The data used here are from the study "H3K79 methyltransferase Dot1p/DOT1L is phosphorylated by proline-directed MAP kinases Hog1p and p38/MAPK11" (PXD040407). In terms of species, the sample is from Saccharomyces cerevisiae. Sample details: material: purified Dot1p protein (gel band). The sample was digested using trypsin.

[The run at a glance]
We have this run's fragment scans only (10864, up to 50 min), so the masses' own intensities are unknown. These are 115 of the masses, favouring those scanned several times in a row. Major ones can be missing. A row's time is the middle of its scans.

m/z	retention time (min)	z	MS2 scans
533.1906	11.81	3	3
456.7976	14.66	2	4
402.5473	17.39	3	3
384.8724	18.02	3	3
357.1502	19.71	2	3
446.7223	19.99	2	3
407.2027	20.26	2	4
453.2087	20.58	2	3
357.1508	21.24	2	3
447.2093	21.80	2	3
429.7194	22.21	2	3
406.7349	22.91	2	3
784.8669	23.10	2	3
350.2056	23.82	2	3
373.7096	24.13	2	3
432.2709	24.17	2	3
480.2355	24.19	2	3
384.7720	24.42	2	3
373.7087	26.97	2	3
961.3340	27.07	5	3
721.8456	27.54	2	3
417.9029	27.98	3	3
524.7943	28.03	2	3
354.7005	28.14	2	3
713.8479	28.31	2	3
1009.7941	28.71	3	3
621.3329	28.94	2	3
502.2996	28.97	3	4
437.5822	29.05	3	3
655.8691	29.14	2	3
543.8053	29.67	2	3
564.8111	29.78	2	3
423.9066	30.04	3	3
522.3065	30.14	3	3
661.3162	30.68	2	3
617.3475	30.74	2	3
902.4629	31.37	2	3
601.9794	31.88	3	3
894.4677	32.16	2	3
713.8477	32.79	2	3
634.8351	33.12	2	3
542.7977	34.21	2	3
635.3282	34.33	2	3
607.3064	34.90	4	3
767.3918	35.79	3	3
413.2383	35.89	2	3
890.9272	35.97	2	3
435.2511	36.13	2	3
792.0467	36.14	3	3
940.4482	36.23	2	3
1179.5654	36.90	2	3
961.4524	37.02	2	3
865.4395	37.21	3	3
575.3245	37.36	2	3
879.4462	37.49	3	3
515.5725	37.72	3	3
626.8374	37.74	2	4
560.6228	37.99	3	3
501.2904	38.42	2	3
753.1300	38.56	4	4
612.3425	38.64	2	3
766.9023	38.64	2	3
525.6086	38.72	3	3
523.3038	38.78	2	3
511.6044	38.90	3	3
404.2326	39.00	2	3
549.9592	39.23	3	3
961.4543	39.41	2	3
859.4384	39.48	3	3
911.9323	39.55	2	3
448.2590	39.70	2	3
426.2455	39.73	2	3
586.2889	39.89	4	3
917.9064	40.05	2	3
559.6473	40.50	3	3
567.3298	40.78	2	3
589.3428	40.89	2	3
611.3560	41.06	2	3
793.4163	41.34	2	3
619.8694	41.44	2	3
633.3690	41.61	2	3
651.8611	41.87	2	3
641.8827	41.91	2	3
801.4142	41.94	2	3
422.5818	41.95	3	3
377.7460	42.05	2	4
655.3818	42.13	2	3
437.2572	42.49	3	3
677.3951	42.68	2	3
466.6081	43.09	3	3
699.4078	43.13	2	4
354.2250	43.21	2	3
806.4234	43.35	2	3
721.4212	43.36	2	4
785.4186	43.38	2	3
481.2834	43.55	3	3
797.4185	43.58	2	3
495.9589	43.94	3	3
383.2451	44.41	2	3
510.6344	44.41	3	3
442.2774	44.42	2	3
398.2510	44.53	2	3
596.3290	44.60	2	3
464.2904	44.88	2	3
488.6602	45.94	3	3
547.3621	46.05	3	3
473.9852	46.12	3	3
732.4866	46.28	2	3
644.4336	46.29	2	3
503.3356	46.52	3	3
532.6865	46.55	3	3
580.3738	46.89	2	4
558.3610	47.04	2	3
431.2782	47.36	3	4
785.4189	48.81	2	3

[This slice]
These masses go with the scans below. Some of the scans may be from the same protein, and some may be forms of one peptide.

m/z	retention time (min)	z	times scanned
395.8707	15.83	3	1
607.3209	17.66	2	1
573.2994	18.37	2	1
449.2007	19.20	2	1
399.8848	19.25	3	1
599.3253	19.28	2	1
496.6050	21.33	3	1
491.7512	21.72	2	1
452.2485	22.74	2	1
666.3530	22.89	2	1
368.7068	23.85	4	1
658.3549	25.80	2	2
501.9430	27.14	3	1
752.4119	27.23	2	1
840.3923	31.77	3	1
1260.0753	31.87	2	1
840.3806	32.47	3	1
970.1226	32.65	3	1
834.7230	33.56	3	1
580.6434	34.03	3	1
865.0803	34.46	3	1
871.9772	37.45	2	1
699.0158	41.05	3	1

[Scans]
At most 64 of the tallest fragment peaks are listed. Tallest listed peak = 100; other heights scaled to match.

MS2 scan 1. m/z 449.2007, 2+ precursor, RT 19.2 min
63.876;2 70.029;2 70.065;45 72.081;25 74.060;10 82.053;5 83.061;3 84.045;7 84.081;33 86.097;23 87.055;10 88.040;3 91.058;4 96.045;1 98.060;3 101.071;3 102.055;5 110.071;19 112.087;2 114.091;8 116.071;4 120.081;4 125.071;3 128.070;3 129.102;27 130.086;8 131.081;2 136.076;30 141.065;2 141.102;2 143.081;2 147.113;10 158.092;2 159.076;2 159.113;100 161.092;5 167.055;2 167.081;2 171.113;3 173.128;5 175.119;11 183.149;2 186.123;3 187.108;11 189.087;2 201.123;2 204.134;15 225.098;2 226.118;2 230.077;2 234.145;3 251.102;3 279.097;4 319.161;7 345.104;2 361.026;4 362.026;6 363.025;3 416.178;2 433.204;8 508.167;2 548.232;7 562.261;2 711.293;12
Marked peaks: {"y1": 147.113, "y2": 204.134, "y3": 319.161, "y4": 433.204, "y5": 548.232, "y6": 711.293, "b2": 187.108, "y1-H2O": 129.102, "y1-NH3": 130.086, "y2-H2O": 186.123, "y4-NH3": 416.178, "a2": 159.113, "int DN": 230.077, "int YD-CO": 251.102, "int YD": 279.097, "int DND": 345.104, "int YDND": 508.167, "imm(V)": 72.081, "imm(K-NH3)": 84.081, "imm(N)": 87.055, "imm(D)": 88.040, "imm(Y)": 136.076}
Proposed sequence: SVYDNDGK (near certain)

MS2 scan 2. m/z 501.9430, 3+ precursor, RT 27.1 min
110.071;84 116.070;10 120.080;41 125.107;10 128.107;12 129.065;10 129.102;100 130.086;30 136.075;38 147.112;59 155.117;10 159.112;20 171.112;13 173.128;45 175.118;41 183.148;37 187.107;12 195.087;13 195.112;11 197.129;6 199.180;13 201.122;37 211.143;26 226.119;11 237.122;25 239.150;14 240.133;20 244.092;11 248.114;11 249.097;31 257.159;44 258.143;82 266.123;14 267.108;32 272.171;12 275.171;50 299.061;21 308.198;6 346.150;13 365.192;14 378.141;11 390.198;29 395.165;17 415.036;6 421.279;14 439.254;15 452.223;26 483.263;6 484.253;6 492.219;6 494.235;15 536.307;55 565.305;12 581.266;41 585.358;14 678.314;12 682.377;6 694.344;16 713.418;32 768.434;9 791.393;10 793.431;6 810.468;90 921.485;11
Marked peaks: {"y1": 147.112, "y2": 275.171, "y3": 390.198, "y6": 713.418, "y7": 810.468, "b2": 201.122, "b5": 565.305, "b6": 694.344, "b7": 791.393, "y1-H2O": 129.102, "y1-NH3": 130.086, "y2-H2O": 257.159, "y2-NH3": 258.143, "y7-NH3": 793.431, "a2": 173.128, "int PPI": 308.198, "int VQH": 365.192, "int QHE": 395.165, "int PPII": 421.279, "int PIID": 439.254, "int SVQH": 452.223, "int QHEP": 492.219, "int VQHE": 494.235, "int PPIID": 536.307, "imm(H)": 110.071}
Proposed sequence: LSVQHEPPIIDQK (near certain)

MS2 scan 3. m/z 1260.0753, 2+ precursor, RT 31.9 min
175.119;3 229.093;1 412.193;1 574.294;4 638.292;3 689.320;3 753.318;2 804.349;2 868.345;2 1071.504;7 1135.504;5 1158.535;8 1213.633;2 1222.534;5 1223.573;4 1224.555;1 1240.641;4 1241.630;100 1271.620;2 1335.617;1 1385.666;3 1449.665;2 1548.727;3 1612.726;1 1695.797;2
Marked peaks: {"y1": 175.119, "y5": 638.292, "y6": 753.318, "y7": 868.345, "y10": 1135.504, "y11": 1222.534, "y12": 1335.617, "y13": 1449.665, "y14": 1612.726, "y5-CH4SO": 574.294, "y6-CH4SO": 689.320, "y7-CH4SO": 804.349, "y10-CH4SO": 1071.504, "y11-CH4SO": 1158.535, "y12-CH4SO": 1271.620, "y13-CH4SO": 1385.666, "y14-CH4SO": 1548.727, "y15-CH4SO": 1695.797}
Proposed sequence: LTNNSTQFYNISPAVDDSM[Oxidation]TQR at M+1 (long shot); or LTN[Deamidated]NSTQFYNISPAVDDSM[Oxidation]TQR (long shot); or LTNN[Deamidated]STQFYNISPAVDDSM[Oxidation]TQR (long shot); or LTNNSTQ[Deamidated]FYNISPAVDDSM[Oxidation]TQR (long shot)

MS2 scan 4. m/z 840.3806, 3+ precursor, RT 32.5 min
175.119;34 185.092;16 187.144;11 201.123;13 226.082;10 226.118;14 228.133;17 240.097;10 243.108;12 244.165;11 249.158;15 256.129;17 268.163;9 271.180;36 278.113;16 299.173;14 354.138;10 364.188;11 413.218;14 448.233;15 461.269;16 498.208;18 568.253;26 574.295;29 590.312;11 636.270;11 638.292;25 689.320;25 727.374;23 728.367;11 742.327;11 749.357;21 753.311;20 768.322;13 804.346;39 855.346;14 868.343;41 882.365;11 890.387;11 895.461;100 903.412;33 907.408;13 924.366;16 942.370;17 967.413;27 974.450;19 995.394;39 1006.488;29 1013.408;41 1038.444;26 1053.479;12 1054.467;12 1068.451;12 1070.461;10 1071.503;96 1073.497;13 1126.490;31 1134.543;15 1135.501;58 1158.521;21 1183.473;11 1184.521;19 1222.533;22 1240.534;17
Marked peaks: {"y1": 175.119, "y5": 638.292, "y6": 753.311, "y7": 868.343, "y8": 967.413, "y9": 1038.444, "y10": 1135.501, "y10++": 568.253, "y11": 1222.533, "b8": 907.408, "b9": 1070.461, "b10": 1184.521, "y5-CH4SO": 574.295, "y6-CH4SO": 689.320, "y7-CH4SO": 804.346, "y8-CH4SO": 903.412, "y9-CH4SO": 974.450, "y10-CH4SO": 1071.503, "b7-H2O": 742.327, "b8-NH3": 890.387, "a2": 187.144, "int SPA": 256.129, "int PAV": 268.163}
Proposed sequence: LTNN[Deamidated]STQFYNISPAVDDSM[Oxidation]TQR (toss-up); or LTN[Deamidated]NSTQFYNISPAVDDSM[Oxidation]TQR (toss-up); or LTNNSTQ[Deamidated]FYNISPAVDDSM[Oxidation]TQR (long shot)

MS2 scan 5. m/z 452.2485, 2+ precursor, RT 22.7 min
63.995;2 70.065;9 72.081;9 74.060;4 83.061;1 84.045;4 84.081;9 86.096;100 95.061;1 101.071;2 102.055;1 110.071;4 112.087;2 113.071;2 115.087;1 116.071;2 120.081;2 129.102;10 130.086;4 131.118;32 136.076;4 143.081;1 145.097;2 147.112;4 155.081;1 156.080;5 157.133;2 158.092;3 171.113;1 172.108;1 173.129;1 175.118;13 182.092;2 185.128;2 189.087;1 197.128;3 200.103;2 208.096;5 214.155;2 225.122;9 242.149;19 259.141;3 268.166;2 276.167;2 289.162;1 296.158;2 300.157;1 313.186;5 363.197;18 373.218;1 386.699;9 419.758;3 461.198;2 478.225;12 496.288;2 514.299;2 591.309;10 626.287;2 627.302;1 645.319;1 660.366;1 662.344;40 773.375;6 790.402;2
Marked peaks: {"y1": 175.118, "y2": 276.167, "y3": 363.197, "y4": 478.225, "y5": 591.309, "y5++": 296.158, "y6": 662.344, "y7": 790.402, "b2": 242.149, "b3": 313.186, "y1-NH3": 158.092, "y2-NH3": 259.141, "y4-NH3": 461.198, "y6-NH3": 645.319, "y7-NH3": 773.375, "y7-H2O++": 386.699, "b2-NH3": 225.122, "a2": 214.155, "int AI-CO": 157.133, "int QA-CO": 172.108, "int AI": 185.128, "int ST": 189.087, "int QA": 200.103, "int AID": 300.157, "imm(T)": 74.060, "imm(Q-NH3)": 84.045, "imm(L/I)": 86.096, "imm(Q)": 101.071, "imm(R-NH3)": 112.087}
Proposed sequence: LQAIDSTR (near certain)

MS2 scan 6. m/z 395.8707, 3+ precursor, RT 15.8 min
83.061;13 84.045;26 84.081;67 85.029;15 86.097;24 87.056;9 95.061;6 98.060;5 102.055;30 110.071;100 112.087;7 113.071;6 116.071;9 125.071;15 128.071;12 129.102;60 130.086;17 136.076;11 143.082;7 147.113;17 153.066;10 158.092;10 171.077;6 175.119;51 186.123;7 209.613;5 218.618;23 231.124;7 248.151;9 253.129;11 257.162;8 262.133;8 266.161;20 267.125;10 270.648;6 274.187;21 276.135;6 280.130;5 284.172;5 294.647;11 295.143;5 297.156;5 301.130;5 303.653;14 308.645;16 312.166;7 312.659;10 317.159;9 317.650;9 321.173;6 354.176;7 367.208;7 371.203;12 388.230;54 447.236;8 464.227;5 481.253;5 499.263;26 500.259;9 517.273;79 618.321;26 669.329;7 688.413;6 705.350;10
Marked peaks: {"y1": 175.119, "y2": 274.187, "y3": 388.230, "y4": 517.273, "y5": 618.321, "y6": 705.350, "b2": 266.161, "b3": 367.208, "b4": 481.253, "b6": 669.329, "y1-NH3": 158.092, "y2-NH3": 257.162, "y3-NH3": 371.203, "y4-H2O": 499.263, "b2-H2O": 248.151, "b2-NH3++": 125.071, "b4-NH3": 464.227, "b5-NH3++": 276.135, "imm(E-H2O)": 84.045, "imm(K-NH3)": 84.081, "imm(N)": 87.056, "imm(E)": 102.055, "imm(H)": 110.071, "imm(R-NH3)": 112.087}
Proposed sequence: HKTNSTENVR (near certain)

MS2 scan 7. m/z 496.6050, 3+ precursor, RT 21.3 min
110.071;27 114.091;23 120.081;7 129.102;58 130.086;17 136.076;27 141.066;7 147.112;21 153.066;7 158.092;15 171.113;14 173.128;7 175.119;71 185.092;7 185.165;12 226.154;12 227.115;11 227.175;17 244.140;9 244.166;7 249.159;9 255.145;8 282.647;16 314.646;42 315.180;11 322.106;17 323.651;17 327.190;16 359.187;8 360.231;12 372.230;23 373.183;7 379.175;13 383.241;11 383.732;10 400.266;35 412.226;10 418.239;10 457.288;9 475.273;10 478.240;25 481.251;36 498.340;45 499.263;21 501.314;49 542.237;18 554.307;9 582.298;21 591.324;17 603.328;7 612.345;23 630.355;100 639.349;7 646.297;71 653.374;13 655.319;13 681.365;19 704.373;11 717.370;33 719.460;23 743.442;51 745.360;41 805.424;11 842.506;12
Marked peaks: {"y1": 175.119, "y3": 400.266, "y4": 501.314, "y5": 630.355, "y6": 743.442, "y6++": 372.230, "y7": 842.506, "b2": 244.140, "b4": 412.226, "b5": 499.263, "b6": 646.297, "b6++": 323.651, "b7": 745.360, "b7++": 373.183, "y1-NH3": 158.092, "y3-NH3": 383.241, "y5-H2O": 612.345, "b2-NH3": 227.115, "b5-H2O": 481.251, "b6-CH4SO": 582.298, "b6-H2O++": 314.646, "b7-CH4SO": 681.365, "a7": 717.370, "precursor-CH4SO+++": 475.273, "int PK": 226.154}
Proposed sequence: SRPASM[Oxidation]VIETPKR (near certain)

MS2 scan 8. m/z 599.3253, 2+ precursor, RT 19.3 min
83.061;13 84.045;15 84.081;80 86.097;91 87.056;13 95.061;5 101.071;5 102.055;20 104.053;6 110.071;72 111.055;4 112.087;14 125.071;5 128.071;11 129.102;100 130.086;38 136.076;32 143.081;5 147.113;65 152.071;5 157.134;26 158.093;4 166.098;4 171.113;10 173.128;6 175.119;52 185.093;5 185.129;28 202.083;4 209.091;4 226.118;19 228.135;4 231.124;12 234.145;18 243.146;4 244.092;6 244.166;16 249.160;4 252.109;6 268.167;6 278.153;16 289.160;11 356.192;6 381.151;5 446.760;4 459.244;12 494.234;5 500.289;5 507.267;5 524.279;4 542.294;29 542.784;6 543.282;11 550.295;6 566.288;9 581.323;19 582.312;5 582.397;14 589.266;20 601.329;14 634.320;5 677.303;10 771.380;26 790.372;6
Marked peaks: {"y1": 147.113, "y2": 278.153, "y5": 634.320, "y6": 771.380, "y8++": 507.267, "y9++": 542.784, "b2": 185.129, "y1-H2O": 129.102, "y1-NH3": 130.086, "a2": 157.134, "int HNE": 381.151, "int HNEL": 494.234, "imm(E-H2O)": 84.045, "imm(K-NH3)": 84.081, "imm(L/I)": 86.097, "imm(N)": 87.056, "imm(E)": 102.055, "imm(M)": 104.053, "imm(H)": 110.071}
Proposed sequence: IANKHNELMK (near certain)

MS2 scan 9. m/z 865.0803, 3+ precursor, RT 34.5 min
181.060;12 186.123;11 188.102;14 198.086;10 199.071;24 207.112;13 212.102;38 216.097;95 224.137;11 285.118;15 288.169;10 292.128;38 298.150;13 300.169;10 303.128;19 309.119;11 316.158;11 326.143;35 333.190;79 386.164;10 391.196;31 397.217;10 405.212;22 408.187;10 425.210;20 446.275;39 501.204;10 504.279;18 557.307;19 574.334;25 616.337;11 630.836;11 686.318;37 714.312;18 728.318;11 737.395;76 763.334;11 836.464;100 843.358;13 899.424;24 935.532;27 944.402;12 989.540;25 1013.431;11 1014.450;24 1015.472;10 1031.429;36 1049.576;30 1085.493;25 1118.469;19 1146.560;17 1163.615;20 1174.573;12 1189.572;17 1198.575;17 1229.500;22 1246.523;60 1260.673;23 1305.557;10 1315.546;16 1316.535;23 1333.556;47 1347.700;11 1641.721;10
Marked peaks: {"y2": 333.190, "y3": 446.275, "y4": 574.334, "y5": 737.395, "y6": 836.464, "y7": 935.532, "y8": 1049.576, "y9": 1163.615, "y10": 1260.673, "y10++": 630.836, "y11": 1347.700, "y20++": 1189.572, "b2": 216.097, "b3": 303.128, "b11": 1246.523, "b12": 1333.556, "y4-NH3": 557.307, "b2-H2O": 198.086, "b2-NH3": 199.071, "b3-H2O": 285.118, "b4-H2O": 386.164, "b7-H2O": 728.318, "b11-NH3": 1229.500, "b12-H2O": 1315.546, "b12-NH3": 1316.535, "a2": 188.102, "a12": 1305.557, "int PN": 212.102, "int YQ": 292.128, "int LW": 300.169, "int PNN": 326.143, "int VYQ": 391.196, "int YQL": 405.212, "int PNNV": 425.210, "int RDND": 501.204, "int VYQL": 504.279}
Proposed sequence: TNSTENVRDNDSPNNVVYQLWK (near certain)

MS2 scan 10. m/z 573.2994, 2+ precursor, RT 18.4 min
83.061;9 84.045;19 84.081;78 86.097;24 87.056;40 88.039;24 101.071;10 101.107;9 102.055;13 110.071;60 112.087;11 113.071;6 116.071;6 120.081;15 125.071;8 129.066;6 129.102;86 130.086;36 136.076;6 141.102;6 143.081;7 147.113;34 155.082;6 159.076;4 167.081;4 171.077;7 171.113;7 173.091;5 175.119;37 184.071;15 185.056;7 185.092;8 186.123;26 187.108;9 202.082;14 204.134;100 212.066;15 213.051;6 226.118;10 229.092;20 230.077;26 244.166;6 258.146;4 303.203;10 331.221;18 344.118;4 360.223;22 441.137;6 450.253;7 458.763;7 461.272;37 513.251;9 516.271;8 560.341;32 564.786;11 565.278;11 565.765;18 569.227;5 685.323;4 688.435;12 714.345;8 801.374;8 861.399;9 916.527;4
Marked peaks: {"y1": 147.113, "y2": 204.134, "y3": 303.203, "y4": 360.223, "y5": 461.272, "y6": 560.341, "y7": 688.435, "y9": 916.527, "y9++": 458.763, "y10++": 516.271, "b2": 230.077, "b3": 344.118, "b6": 685.323, "y1-H2O": 129.102, "y1-NH3": 130.086, "y2-H2O": 186.123, "y2-NH3": 187.108, "y9-NH3++": 450.253, "b2-H2O": 212.066, "b2-NH3": 213.051, "b4-NH3": 441.137, "b5-NH3": 569.227, "a1": 87.056, "a2": 202.082, "precursor-NH3++": 564.786, "int TG": 159.076, "int NN": 229.092, "int VTG": 258.146, "imm(K-NH3)": 84.081, "imm(D)": 88.039, "imm(K)": 101.107}
Proposed sequence: NDNNKVTGVGK (near certain)

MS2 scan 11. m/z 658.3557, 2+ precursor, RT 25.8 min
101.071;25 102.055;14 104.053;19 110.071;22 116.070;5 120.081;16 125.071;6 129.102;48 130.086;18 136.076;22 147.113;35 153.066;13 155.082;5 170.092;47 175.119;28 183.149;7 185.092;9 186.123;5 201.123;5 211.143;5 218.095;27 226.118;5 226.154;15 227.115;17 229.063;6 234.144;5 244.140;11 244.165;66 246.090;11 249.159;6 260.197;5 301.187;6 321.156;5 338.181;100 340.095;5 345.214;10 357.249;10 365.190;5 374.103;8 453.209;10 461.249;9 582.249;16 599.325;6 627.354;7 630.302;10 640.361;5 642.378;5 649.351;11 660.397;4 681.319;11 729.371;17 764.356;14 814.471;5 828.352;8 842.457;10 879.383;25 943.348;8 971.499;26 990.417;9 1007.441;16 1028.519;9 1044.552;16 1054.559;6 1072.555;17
Marked peaks: {"y1": 147.113, "y2": 244.165, "y3": 345.214, "b2": 244.140, "b6": 630.302, "b7": 729.371, "b7++": 365.190, "b8": 842.457, "b9": 971.499, "b10": 1072.555, "y1-H2O": 129.102, "y1-NH3": 130.086, "y2-H2O": 226.154, "y10-H2O": 1054.559, "b2-NH3": 227.115, "a10": 1044.552, "precursor-H2O++": 649.351, "int PASMVI": 599.325, "imm(E)": 102.055, "imm(M)": 104.053}
Proposed sequence: SRPASMVIETPK (near certain)

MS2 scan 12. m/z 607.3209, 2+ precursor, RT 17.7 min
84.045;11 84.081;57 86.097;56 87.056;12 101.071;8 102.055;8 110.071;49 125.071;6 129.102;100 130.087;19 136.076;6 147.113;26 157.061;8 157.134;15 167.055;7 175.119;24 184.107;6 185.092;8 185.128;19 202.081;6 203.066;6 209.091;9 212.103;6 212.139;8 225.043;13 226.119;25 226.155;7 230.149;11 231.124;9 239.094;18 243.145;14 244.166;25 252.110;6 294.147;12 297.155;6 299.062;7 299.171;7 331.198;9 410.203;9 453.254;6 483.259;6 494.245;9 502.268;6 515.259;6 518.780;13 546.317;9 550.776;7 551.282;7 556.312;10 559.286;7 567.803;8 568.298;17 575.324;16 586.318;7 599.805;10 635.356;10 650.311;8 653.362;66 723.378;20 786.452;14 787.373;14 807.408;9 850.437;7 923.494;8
Against scan 8, this peptide measures about 15.99 Da heavier. Shared peaks include that scan's b2 and y1. Moved by the same mass, divided by the ion's charge: scan 8's y2 to 294.147, y5 to 650.311, y6 to 787.373, y8++ to 515.259, y9++ to 550.776.
Marked peaks: {"y1": 147.113, "y2": 294.147, "y5": 650.311, "y6": 787.373, "y8++": 515.259, "y9++": 550.776, "b2": 185.128, "b3": 299.171, "b7": 807.408, "y1-H2O": 129.102, "y1-NH3": 130.087, "y2-CH4SO": 230.149, "y5-CH4SO": 586.318, "y6-CH4SO": 723.378, "y8-CH4SO++": 483.259, "y9-CH4SO++": 518.780, "b5-H2O": 546.317, "a2": 157.134, "precursor-CH4SO++": 575.324, "int NKHN": 494.245, "imm(E-H2O)": 84.045, "imm(K-NH3)": 84.081, "imm(L/I)": 86.097, "imm(N)": 87.056, "imm(E)": 102.055, "imm(H)": 110.071, "y9++ isotope": 551.282}
Proposed sequence: IANKHNELM[Oxidation]K (near certain)

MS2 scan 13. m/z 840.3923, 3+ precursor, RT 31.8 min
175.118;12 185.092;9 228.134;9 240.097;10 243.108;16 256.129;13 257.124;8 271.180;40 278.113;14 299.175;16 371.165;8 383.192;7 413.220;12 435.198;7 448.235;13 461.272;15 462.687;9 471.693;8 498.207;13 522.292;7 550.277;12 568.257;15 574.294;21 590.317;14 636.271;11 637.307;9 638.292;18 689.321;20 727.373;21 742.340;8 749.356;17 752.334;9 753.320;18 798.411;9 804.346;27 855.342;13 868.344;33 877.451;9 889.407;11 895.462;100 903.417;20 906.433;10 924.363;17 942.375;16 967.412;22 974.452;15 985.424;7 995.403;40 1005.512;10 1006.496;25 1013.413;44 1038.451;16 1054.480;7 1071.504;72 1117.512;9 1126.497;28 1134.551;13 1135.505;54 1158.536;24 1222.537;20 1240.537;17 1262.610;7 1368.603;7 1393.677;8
Marked peaks: {"y1": 175.118, "y5": 638.292, "y6": 753.320, "y7": 868.344, "y8": 967.412, "y9": 1038.451, "y10": 1135.505, "y10++": 568.257, "y11": 1222.537, "b8": 906.433, "y5-CH4SO": 574.294, "y6-CH4SO": 689.321, "y7-CH4SO": 804.346, "y8-CH4SO": 903.417, "y9-CH4SO": 974.452, "y10-CH4SO": 1071.504, "y11-CH4SO": 1158.536, "b7-NH3": 742.340, "b8-NH3": 889.407, "int SPA": 256.129, "int PAVD": 383.192}
Proposed sequence: LTNNSTQFYNISPAVDDSM[Oxidation]TQR at M+1 (very likely)

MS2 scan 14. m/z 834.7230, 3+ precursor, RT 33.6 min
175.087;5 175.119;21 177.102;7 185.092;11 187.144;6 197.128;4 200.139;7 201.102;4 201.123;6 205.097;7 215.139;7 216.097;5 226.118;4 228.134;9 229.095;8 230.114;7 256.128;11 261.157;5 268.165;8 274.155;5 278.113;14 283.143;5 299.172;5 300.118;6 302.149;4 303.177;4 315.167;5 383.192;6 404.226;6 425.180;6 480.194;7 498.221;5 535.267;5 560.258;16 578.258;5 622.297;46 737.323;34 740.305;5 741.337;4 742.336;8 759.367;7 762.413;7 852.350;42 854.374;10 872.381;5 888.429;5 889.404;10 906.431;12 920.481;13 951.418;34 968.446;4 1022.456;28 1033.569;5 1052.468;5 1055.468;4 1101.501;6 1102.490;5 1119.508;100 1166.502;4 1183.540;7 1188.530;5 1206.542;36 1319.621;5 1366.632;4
Marked peaks: {"y1": 175.119, "y2": 303.177, "y3": 404.226, "y4": 535.267, "y5": 622.297, "y6": 737.323, "y7": 852.350, "y8": 951.418, "y9": 1022.456, "y10": 1119.508, "y10++": 560.258, "y11": 1206.542, "y12": 1319.621, "b2": 215.139, "b7": 759.367, "b8": 906.431, "b10": 1183.540, "y10-H2O": 1101.501, "y10-NH3": 1102.490, "y11-H2O": 1188.530, "b2-H2O": 197.128, "b7-NH3": 742.336, "b8-NH3": 889.404, "b9-NH3": 1052.468, "b10-NH3": 1166.502, "b12-NH3": 1366.632, "a2": 187.144, "int SP": 185.092, "int NI-CO": 200.139, "int IS": 201.123, "int TN": 216.097, "int NI": 228.134, "int NN": 229.095, "int TQ": 230.114, "int SPA": 256.128, "int PAV": 268.165, "int YN": 278.113, "int NIS": 315.167, "int PAVD": 383.192, "int FYN": 425.180, "int PAVDD": 498.221}
Proposed sequence: LTNNSTQFYNISPAVDDSMTQR (near certain)
Probable co-eluting peptide: HNNNPYLNSPSDILGTGTGIASTR [z=3] - b4 480.194, b6 740.305, y8 762.413, y10 920.481, y11 1033.569

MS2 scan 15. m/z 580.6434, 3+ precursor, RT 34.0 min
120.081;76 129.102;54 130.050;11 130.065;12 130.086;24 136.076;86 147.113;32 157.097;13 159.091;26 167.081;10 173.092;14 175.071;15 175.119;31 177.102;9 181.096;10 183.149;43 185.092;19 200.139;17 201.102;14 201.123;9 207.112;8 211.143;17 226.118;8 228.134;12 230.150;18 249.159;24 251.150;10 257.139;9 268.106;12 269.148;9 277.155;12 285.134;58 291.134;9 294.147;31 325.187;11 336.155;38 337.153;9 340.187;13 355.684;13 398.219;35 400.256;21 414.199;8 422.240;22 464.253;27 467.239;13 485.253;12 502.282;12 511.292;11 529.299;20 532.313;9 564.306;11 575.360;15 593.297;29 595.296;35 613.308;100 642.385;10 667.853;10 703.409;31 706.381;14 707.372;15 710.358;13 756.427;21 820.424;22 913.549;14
Marked peaks: {"y1": 147.113, "y2": 294.147, "y4": 464.253, "y5": 593.297, "y6": 706.381, "y7": 820.424, "y10++": 564.306, "b2": 285.134, "b3": 398.219, "b4": 485.253, "b5": 613.308, "b6": 710.358, "b6++": 355.684, "y1-H2O": 129.102, "y1-NH3": 130.086, "y2-CH4SO": 230.150, "y4-CH4SO": 400.256, "y5-CH4SO": 529.299, "y6-CH4SO": 642.385, "y7-CH4SO": 756.427, "y10-CH4SO++": 532.313, "b4-H2O": 467.239, "b5-H2O": 595.296, "a2": 257.139, "int PL-CO": 183.149, "int LN-CO": 200.139, "int LS": 201.123, "int PL": 211.143, "int QP": 226.118, "int LN": 228.134, "int HL": 251.150, "int PLN": 325.187, "int NIEG": 414.199, "int PPLN": 422.240, "imm(F)": 120.081}
Proposed sequence: FHLSQPPLNIEGIM[Oxidation]K (near certain)

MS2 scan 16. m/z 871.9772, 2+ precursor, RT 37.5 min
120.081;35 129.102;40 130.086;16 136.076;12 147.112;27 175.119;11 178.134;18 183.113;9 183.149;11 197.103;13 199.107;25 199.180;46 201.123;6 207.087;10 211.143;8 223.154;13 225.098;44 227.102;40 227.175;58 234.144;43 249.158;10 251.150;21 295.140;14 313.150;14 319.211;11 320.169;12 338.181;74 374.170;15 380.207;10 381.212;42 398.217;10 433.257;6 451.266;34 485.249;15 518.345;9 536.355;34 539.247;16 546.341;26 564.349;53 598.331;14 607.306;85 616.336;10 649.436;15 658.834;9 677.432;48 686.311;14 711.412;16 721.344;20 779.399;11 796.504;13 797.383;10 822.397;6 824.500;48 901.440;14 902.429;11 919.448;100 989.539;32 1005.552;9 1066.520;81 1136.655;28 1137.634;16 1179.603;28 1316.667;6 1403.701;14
Marked peaks: {"y1": 147.112, "y2": 234.144, "y3": 381.212, "y5": 607.306, "y6": 721.344, "y7": 822.397, "y8": 919.448, "y9": 1066.520, "y10": 1179.603, "y11": 1316.667, "y11++": 658.834, "y12": 1403.701, "b2": 227.175, "b5": 564.349, "b6": 677.432, "b7": 824.500, "y1-H2O": 129.102, "y1-NH3": 130.086, "y8-H2O": 901.440, "y8-NH3": 902.429, "b5-H2O": 546.341, "a2": 199.180, "a5": 536.355, "a6": 649.436, "a7": 796.504, "int IS-H2O": 183.113, "int SH-CO": 197.103, "int PT": 199.107, "int IS": 201.123, "int SH-H2O": 207.087, "int HL-CO": 223.154, "int SH": 225.098, "int PE": 227.102, "int HL": 251.150, "int PTN-H2O": 295.140, "int PTN": 313.150, "int ISH-H2O": 320.169, "int ISH": 338.181, "int PEF": 374.170, "int HLF": 398.217, "int LISH": 451.266, "int SHLF": 485.249, "int PTNPE": 539.247, "int PTNPEF": 686.311, "imm(F)": 120.081}
Proposed sequence: LLISHLFPTNPEFSK (near certain)

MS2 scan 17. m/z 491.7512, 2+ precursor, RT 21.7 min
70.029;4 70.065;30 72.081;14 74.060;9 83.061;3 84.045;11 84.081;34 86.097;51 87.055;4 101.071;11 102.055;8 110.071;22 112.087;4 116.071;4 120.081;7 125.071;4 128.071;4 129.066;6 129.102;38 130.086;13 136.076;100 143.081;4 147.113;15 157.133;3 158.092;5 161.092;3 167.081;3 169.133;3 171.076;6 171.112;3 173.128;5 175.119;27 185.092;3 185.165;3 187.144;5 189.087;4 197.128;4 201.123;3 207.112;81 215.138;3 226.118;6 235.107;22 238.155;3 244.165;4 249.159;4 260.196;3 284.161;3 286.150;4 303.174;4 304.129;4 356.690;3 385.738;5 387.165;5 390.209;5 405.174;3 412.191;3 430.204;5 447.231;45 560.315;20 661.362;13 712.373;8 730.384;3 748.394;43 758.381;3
Marked peaks: {"y1": 175.119, "y2": 303.174, "y3": 390.209, "y4": 447.231, "y5": 560.315, "y6": 661.362, "y7": 748.394, "b2": 235.107, "y1-NH3": 158.092, "y2-NH3": 286.150, "y4-NH3": 430.204, "y7-H2O": 730.384, "b3-H2O": 304.129, "b4-H2O": 405.174, "a2": 207.112, "int ST-CO": 161.092, "int ST-H2O": 171.076, "int IG": 171.112, "int TI-CO": 187.144, "int ST": 189.087, "int TI-H2O": 197.128, "int TI": 215.138, "imm(T)": 74.060, "imm(Q-NH3)": 84.045, "imm(L/I)": 86.097, "imm(Q)": 101.071, "imm(R-NH3)": 112.087, "imm(Y)": 136.076}
Proposed sequence: AYSTIGSQR (near certain)

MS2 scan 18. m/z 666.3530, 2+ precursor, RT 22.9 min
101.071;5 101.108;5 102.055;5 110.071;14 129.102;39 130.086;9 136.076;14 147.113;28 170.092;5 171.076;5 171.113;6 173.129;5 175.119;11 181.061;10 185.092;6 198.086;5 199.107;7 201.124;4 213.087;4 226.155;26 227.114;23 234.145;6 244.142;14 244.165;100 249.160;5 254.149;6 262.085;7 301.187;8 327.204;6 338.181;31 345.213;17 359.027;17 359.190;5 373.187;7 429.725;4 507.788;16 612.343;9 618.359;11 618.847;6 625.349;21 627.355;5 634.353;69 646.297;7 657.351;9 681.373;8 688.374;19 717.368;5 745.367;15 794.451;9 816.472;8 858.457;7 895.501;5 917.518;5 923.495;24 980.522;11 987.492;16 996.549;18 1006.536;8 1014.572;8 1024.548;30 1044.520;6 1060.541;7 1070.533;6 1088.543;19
Compared with scan 11, this peptide measures about 15.99 Da heavier. Shared peaks include that scan's b2, y1, y2 and y3. Moved by the same mass, divided by the ion's charge: scan 11's b6 to 646.297, b7 to 745.367, b7++ to 373.187, b8 to 858.457, b9 to 987.492.
Marked peaks: {"y1": 147.113, "y2": 244.165, "y3": 345.213, "b2": 244.142, "b6": 646.297, "b7": 745.367, "b7++": 373.187, "b8": 858.457, "b8++": 429.725, "b9": 987.492, "b10": 1088.543, "y1-H2O": 129.102, "y1-NH3": 130.086, "y2-H2O": 226.155, "y3-H2O": 327.204, "b2-NH3": 227.114, "b8-CH4SO": 794.451, "b9-CH4SO": 923.495, "b10-CH4SO": 1024.548, "b10-H2O": 1070.533, "a7": 717.368, "a10": 1060.541, "precursor-CH4SO++": 634.353, "precursor-H2O++": 657.351, "imm(K)": 101.108, "imm(E)": 102.055}
Proposed sequence: SRPASM[Oxidation]VIETPK (near certain)

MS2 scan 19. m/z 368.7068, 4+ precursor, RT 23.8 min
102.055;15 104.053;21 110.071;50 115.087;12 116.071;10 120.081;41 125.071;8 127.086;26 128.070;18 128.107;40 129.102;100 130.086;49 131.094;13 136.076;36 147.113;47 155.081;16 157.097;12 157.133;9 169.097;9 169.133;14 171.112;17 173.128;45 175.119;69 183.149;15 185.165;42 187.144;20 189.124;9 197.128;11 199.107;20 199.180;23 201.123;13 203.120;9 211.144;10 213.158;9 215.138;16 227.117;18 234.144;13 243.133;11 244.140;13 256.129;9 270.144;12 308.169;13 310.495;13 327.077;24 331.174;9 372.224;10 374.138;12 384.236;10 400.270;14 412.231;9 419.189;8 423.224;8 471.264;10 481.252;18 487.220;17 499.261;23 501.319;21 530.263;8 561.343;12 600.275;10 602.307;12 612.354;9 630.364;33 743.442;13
Against scan 7, the neutral mass is about 16.00 Da lighter. The peaks in common include scan 7's b4, b5, y1, y3, y4, y5, y6 and y6++.
Marked peaks: {"y1": 175.119, "y3": 400.270, "y4": 501.319, "y5": 630.364, "y6": 743.442, "y6++": 372.224, "b2": 244.140, "b4": 412.231, "b5": 499.261, "y5-H2O": 612.354, "b2-NH3": 227.117, "b5-H2O": 481.252, "a4": 384.236, "a5": 471.264, "int PAS": 256.129, "imm(E)": 102.055, "imm(M)": 104.053}
Proposed sequence: SRPASMVIETPKR (near certain)

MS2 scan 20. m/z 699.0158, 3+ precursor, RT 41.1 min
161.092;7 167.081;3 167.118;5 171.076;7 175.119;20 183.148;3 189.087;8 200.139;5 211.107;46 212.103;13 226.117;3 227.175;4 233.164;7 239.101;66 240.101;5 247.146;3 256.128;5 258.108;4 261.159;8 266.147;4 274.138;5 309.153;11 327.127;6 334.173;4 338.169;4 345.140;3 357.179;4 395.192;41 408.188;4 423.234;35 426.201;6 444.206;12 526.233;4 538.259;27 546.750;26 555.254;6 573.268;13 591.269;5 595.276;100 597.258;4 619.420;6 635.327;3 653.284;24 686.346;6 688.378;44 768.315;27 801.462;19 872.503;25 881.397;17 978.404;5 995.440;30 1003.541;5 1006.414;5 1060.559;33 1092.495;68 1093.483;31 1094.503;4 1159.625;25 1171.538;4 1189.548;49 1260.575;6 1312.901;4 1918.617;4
Marked peaks: {"y1": 175.119, "y3": 423.234, "y4": 538.259, "y5": 653.284, "y6": 768.315, "y7": 881.397, "y8": 995.440, "y9": 1092.495, "y9++": 546.750, "y10": 1189.548, "y10++": 595.276, "y11": 1260.575, "b2": 189.087, "b10": 1003.541, "y8-NH3": 978.404, "y10-H2O": 1171.538, "b2-H2O": 171.076, "b3-H2O": 258.108, "b4-H2O": 345.140, "b5-H2O": 444.206, "a2": 161.092, "int PN": 212.103, "int IL": 227.175, "int FI-CO": 233.164, "int VF": 247.146, "int SSV-H2O": 256.128, "int FI": 261.159, "int APP": 266.147, "int SSV": 274.138, "int PPN": 309.153, "int SVF": 334.173}
Proposed sequence: STSSVFILAPPNLDDDFTR (near certain)

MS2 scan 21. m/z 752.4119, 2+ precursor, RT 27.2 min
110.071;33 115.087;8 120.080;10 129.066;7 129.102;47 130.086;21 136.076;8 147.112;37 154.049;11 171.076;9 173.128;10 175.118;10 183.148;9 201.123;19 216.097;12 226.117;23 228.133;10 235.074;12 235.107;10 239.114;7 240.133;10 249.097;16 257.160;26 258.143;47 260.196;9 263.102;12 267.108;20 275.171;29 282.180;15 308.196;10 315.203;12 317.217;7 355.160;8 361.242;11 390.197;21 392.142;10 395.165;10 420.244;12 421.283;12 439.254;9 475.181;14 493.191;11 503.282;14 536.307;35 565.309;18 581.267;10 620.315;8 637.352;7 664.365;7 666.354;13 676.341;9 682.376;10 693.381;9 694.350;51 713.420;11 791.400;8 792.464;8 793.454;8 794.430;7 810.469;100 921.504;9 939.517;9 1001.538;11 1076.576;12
The same neutral mass as scan 2, in a different charge state and at about the same time. Recurring here: that scan's b5, b6, b7, y1, y2, y3, y6 and y7.
Marked peaks: {"y1": 147.112, "y2": 275.171, "y3": 390.197, "y4": 503.282, "y6": 713.420, "y7": 810.469, "y8": 939.517, "y9": 1076.576, "b2": 201.123, "b5": 565.309, "b6": 694.350, "b7": 791.400, "b9": 1001.538, "y1-H2O": 129.102, "y1-NH3": 130.086, "y2-H2O": 257.160, "y2-NH3": 258.143, "y7-H2O": 792.464, "y8-H2O": 921.504, "b3-H2O": 282.180, "b6-H2O": 676.341, "a2": 173.128, "a6": 666.354, "int VQ": 228.133, "int HE-CO": 239.114, "int HE-H2O": 249.097, "int HE": 267.108, "int PPI": 308.196, "int QHE": 395.165, "int PPII": 421.283, "int PIID": 439.254, "int PPIID": 536.307, "int PPIIDQ": 664.365, "imm(H)": 110.071}
Proposed sequence: LSVQHEPPIIDQK (near certain)

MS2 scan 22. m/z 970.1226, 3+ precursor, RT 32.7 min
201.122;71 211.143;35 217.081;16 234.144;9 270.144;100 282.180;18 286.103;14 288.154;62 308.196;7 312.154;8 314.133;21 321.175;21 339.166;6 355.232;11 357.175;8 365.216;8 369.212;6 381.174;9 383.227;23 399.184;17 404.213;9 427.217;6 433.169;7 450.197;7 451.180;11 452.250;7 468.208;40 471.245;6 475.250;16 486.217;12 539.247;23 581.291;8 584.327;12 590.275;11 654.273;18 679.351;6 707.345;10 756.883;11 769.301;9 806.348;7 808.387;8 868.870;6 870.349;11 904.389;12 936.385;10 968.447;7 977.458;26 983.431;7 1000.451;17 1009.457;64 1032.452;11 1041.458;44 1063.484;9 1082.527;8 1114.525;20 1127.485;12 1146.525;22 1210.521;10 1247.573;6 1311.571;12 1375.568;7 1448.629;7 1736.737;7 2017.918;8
Marked peaks: {"y2": 234.144, "y3": 321.175, "y4": 468.208, "y5": 539.247, "y6": 654.273, "y7": 769.301, "y8": 870.349, "y9": 983.431, "y11": 1127.485, "y13": 1375.568, "y18++": 936.385, "y20++": 1041.458, "y22++": 1146.525, "b2": 201.122, "b3": 288.154, "y4-CH4SO": 404.213, "y4-H2O": 450.197, "y4-NH3": 451.180, "y5-CH4SO": 475.250, "y6-CH4SO": 590.275, "y8-CH4SO": 806.348, "y11-CH4SO": 1063.484, "y12-CH4SO": 1210.521, "y13-CH4SO": 1311.571, "y14-CH4SO": 1448.629, "y17-CH4SO": 1736.737, "y18-CH4SO++": 904.389, "y20-CH4SO++": 1009.457, "y20-H2O++": 1032.452, "y22-CH4SO++": 1114.525, "b3-H2O": 270.144, "b4-H2O": 383.227, "int PI": 211.143, "int SE": 217.081, "int PIA": 282.180, "int PIP": 308.196, "int SEP": 314.133, "int PIAS": 369.212, "int ISEP": 427.217}
Proposed sequence: SLSISEPIPIASNSHTM[Oxidation]GSLTDDAM[Oxidation]SSK (near certain)

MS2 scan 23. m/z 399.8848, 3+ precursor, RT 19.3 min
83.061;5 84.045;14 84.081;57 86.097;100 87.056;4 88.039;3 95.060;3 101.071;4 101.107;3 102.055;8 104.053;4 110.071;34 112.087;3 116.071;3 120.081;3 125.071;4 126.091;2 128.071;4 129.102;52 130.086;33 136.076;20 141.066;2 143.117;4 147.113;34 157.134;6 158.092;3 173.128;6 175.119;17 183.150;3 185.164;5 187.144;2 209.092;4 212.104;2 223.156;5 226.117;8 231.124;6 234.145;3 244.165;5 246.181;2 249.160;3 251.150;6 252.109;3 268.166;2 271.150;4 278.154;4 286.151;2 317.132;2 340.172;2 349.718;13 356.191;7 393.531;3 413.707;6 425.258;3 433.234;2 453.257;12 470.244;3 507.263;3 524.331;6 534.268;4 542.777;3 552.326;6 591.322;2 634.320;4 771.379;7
Same neutral mass as scan 8, in a different charge state and at about the same time. The peaks in common include scan 8's y1, y2, y5, y6, y8++ and y9++.
Marked peaks: {"y1": 147.113, "y2": 278.154, "y5": 634.320, "y6": 771.379, "y8++": 507.263, "y9++": 542.777, "y1-H2O": 129.102, "y1-NH3": 130.086, "y9-NH3++": 534.268, "a2": 157.134, "int HN": 252.109, "imm(E-H2O)": 84.045, "imm(K-NH3)": 84.081, "imm(L/I)": 86.097, "imm(N)": 87.056, "imm(K)": 101.107, "imm(E)": 102.055, "imm(M)": 104.053, "imm(H)": 110.071}
Proposed sequence: IANKHNELMK (near certain)

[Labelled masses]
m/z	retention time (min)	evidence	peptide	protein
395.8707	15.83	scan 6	HKTNSTENVR	BEM2
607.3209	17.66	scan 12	IANKHNELM[Oxidation]K	BEM2
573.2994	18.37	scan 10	NDNNKVTGVGK	BEM2
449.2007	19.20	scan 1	SVYDNDGK	BEM2
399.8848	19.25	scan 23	IANKHNELMK	BEM2
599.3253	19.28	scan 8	IANKHNELMK	BEM2
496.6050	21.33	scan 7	SRPASM[Oxidation]VIETPKR	BEM2
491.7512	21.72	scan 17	AYSTIGSQR	BEM2
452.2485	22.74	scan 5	LQAIDSTR	BEM2
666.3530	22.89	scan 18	SRPASM[Oxidation]VIETPK	BEM2
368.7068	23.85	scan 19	SRPASMVIETPKR	BEM2
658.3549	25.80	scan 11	SRPASMVIETPK	BEM2
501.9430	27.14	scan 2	LSVQHEPPIIDQK	BEM2
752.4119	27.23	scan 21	LSVQHEPPIIDQK	BEM2
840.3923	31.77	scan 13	LTNNSTQFYNISPAVDDSM[Oxidation]TQR at M+1	BEM2
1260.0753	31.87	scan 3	LTNNSTQFYNISPAVDDSM[Oxidation]TQR at M+1 (uncertain)	BEM2
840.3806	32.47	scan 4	LTNN[Deamidated]STQFYNISPAVDDSM[Oxidation]TQR (site uncertain)	BEM2
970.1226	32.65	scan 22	SLSISEPIPIASNSHTM[Oxidation]GSLTDDAM[Oxidation]SSK	BEM2
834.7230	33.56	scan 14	LTNNSTQFYNISPAVDDSMTQR	BEM2
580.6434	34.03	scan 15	FHLSQPPLNIEGIM[Oxidation]K	BEM2
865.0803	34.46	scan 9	TNSTENVRDNDSPNNVVYQLWK	BEM2
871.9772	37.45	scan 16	LLISHLFPTNPEFSK	BEM2
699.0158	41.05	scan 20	STSSVFILAPPNLDDDFTR	BEM2

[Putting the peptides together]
- Scans 1, 2, 3, 4, 5, 6, 7, 8, 9, 10, 11, 12, 13, 14, 15, 16, 17, 18, 19, 20, 21, 22 and 23: 15 peptides of GTPase-activating protein BEM2/IPL2 (BEM2, P39960). These scans cover residues 484-505, 552-561, 650-664, 743-761, 805-873, 922-960 and 1004-1024 of its 2167 residues.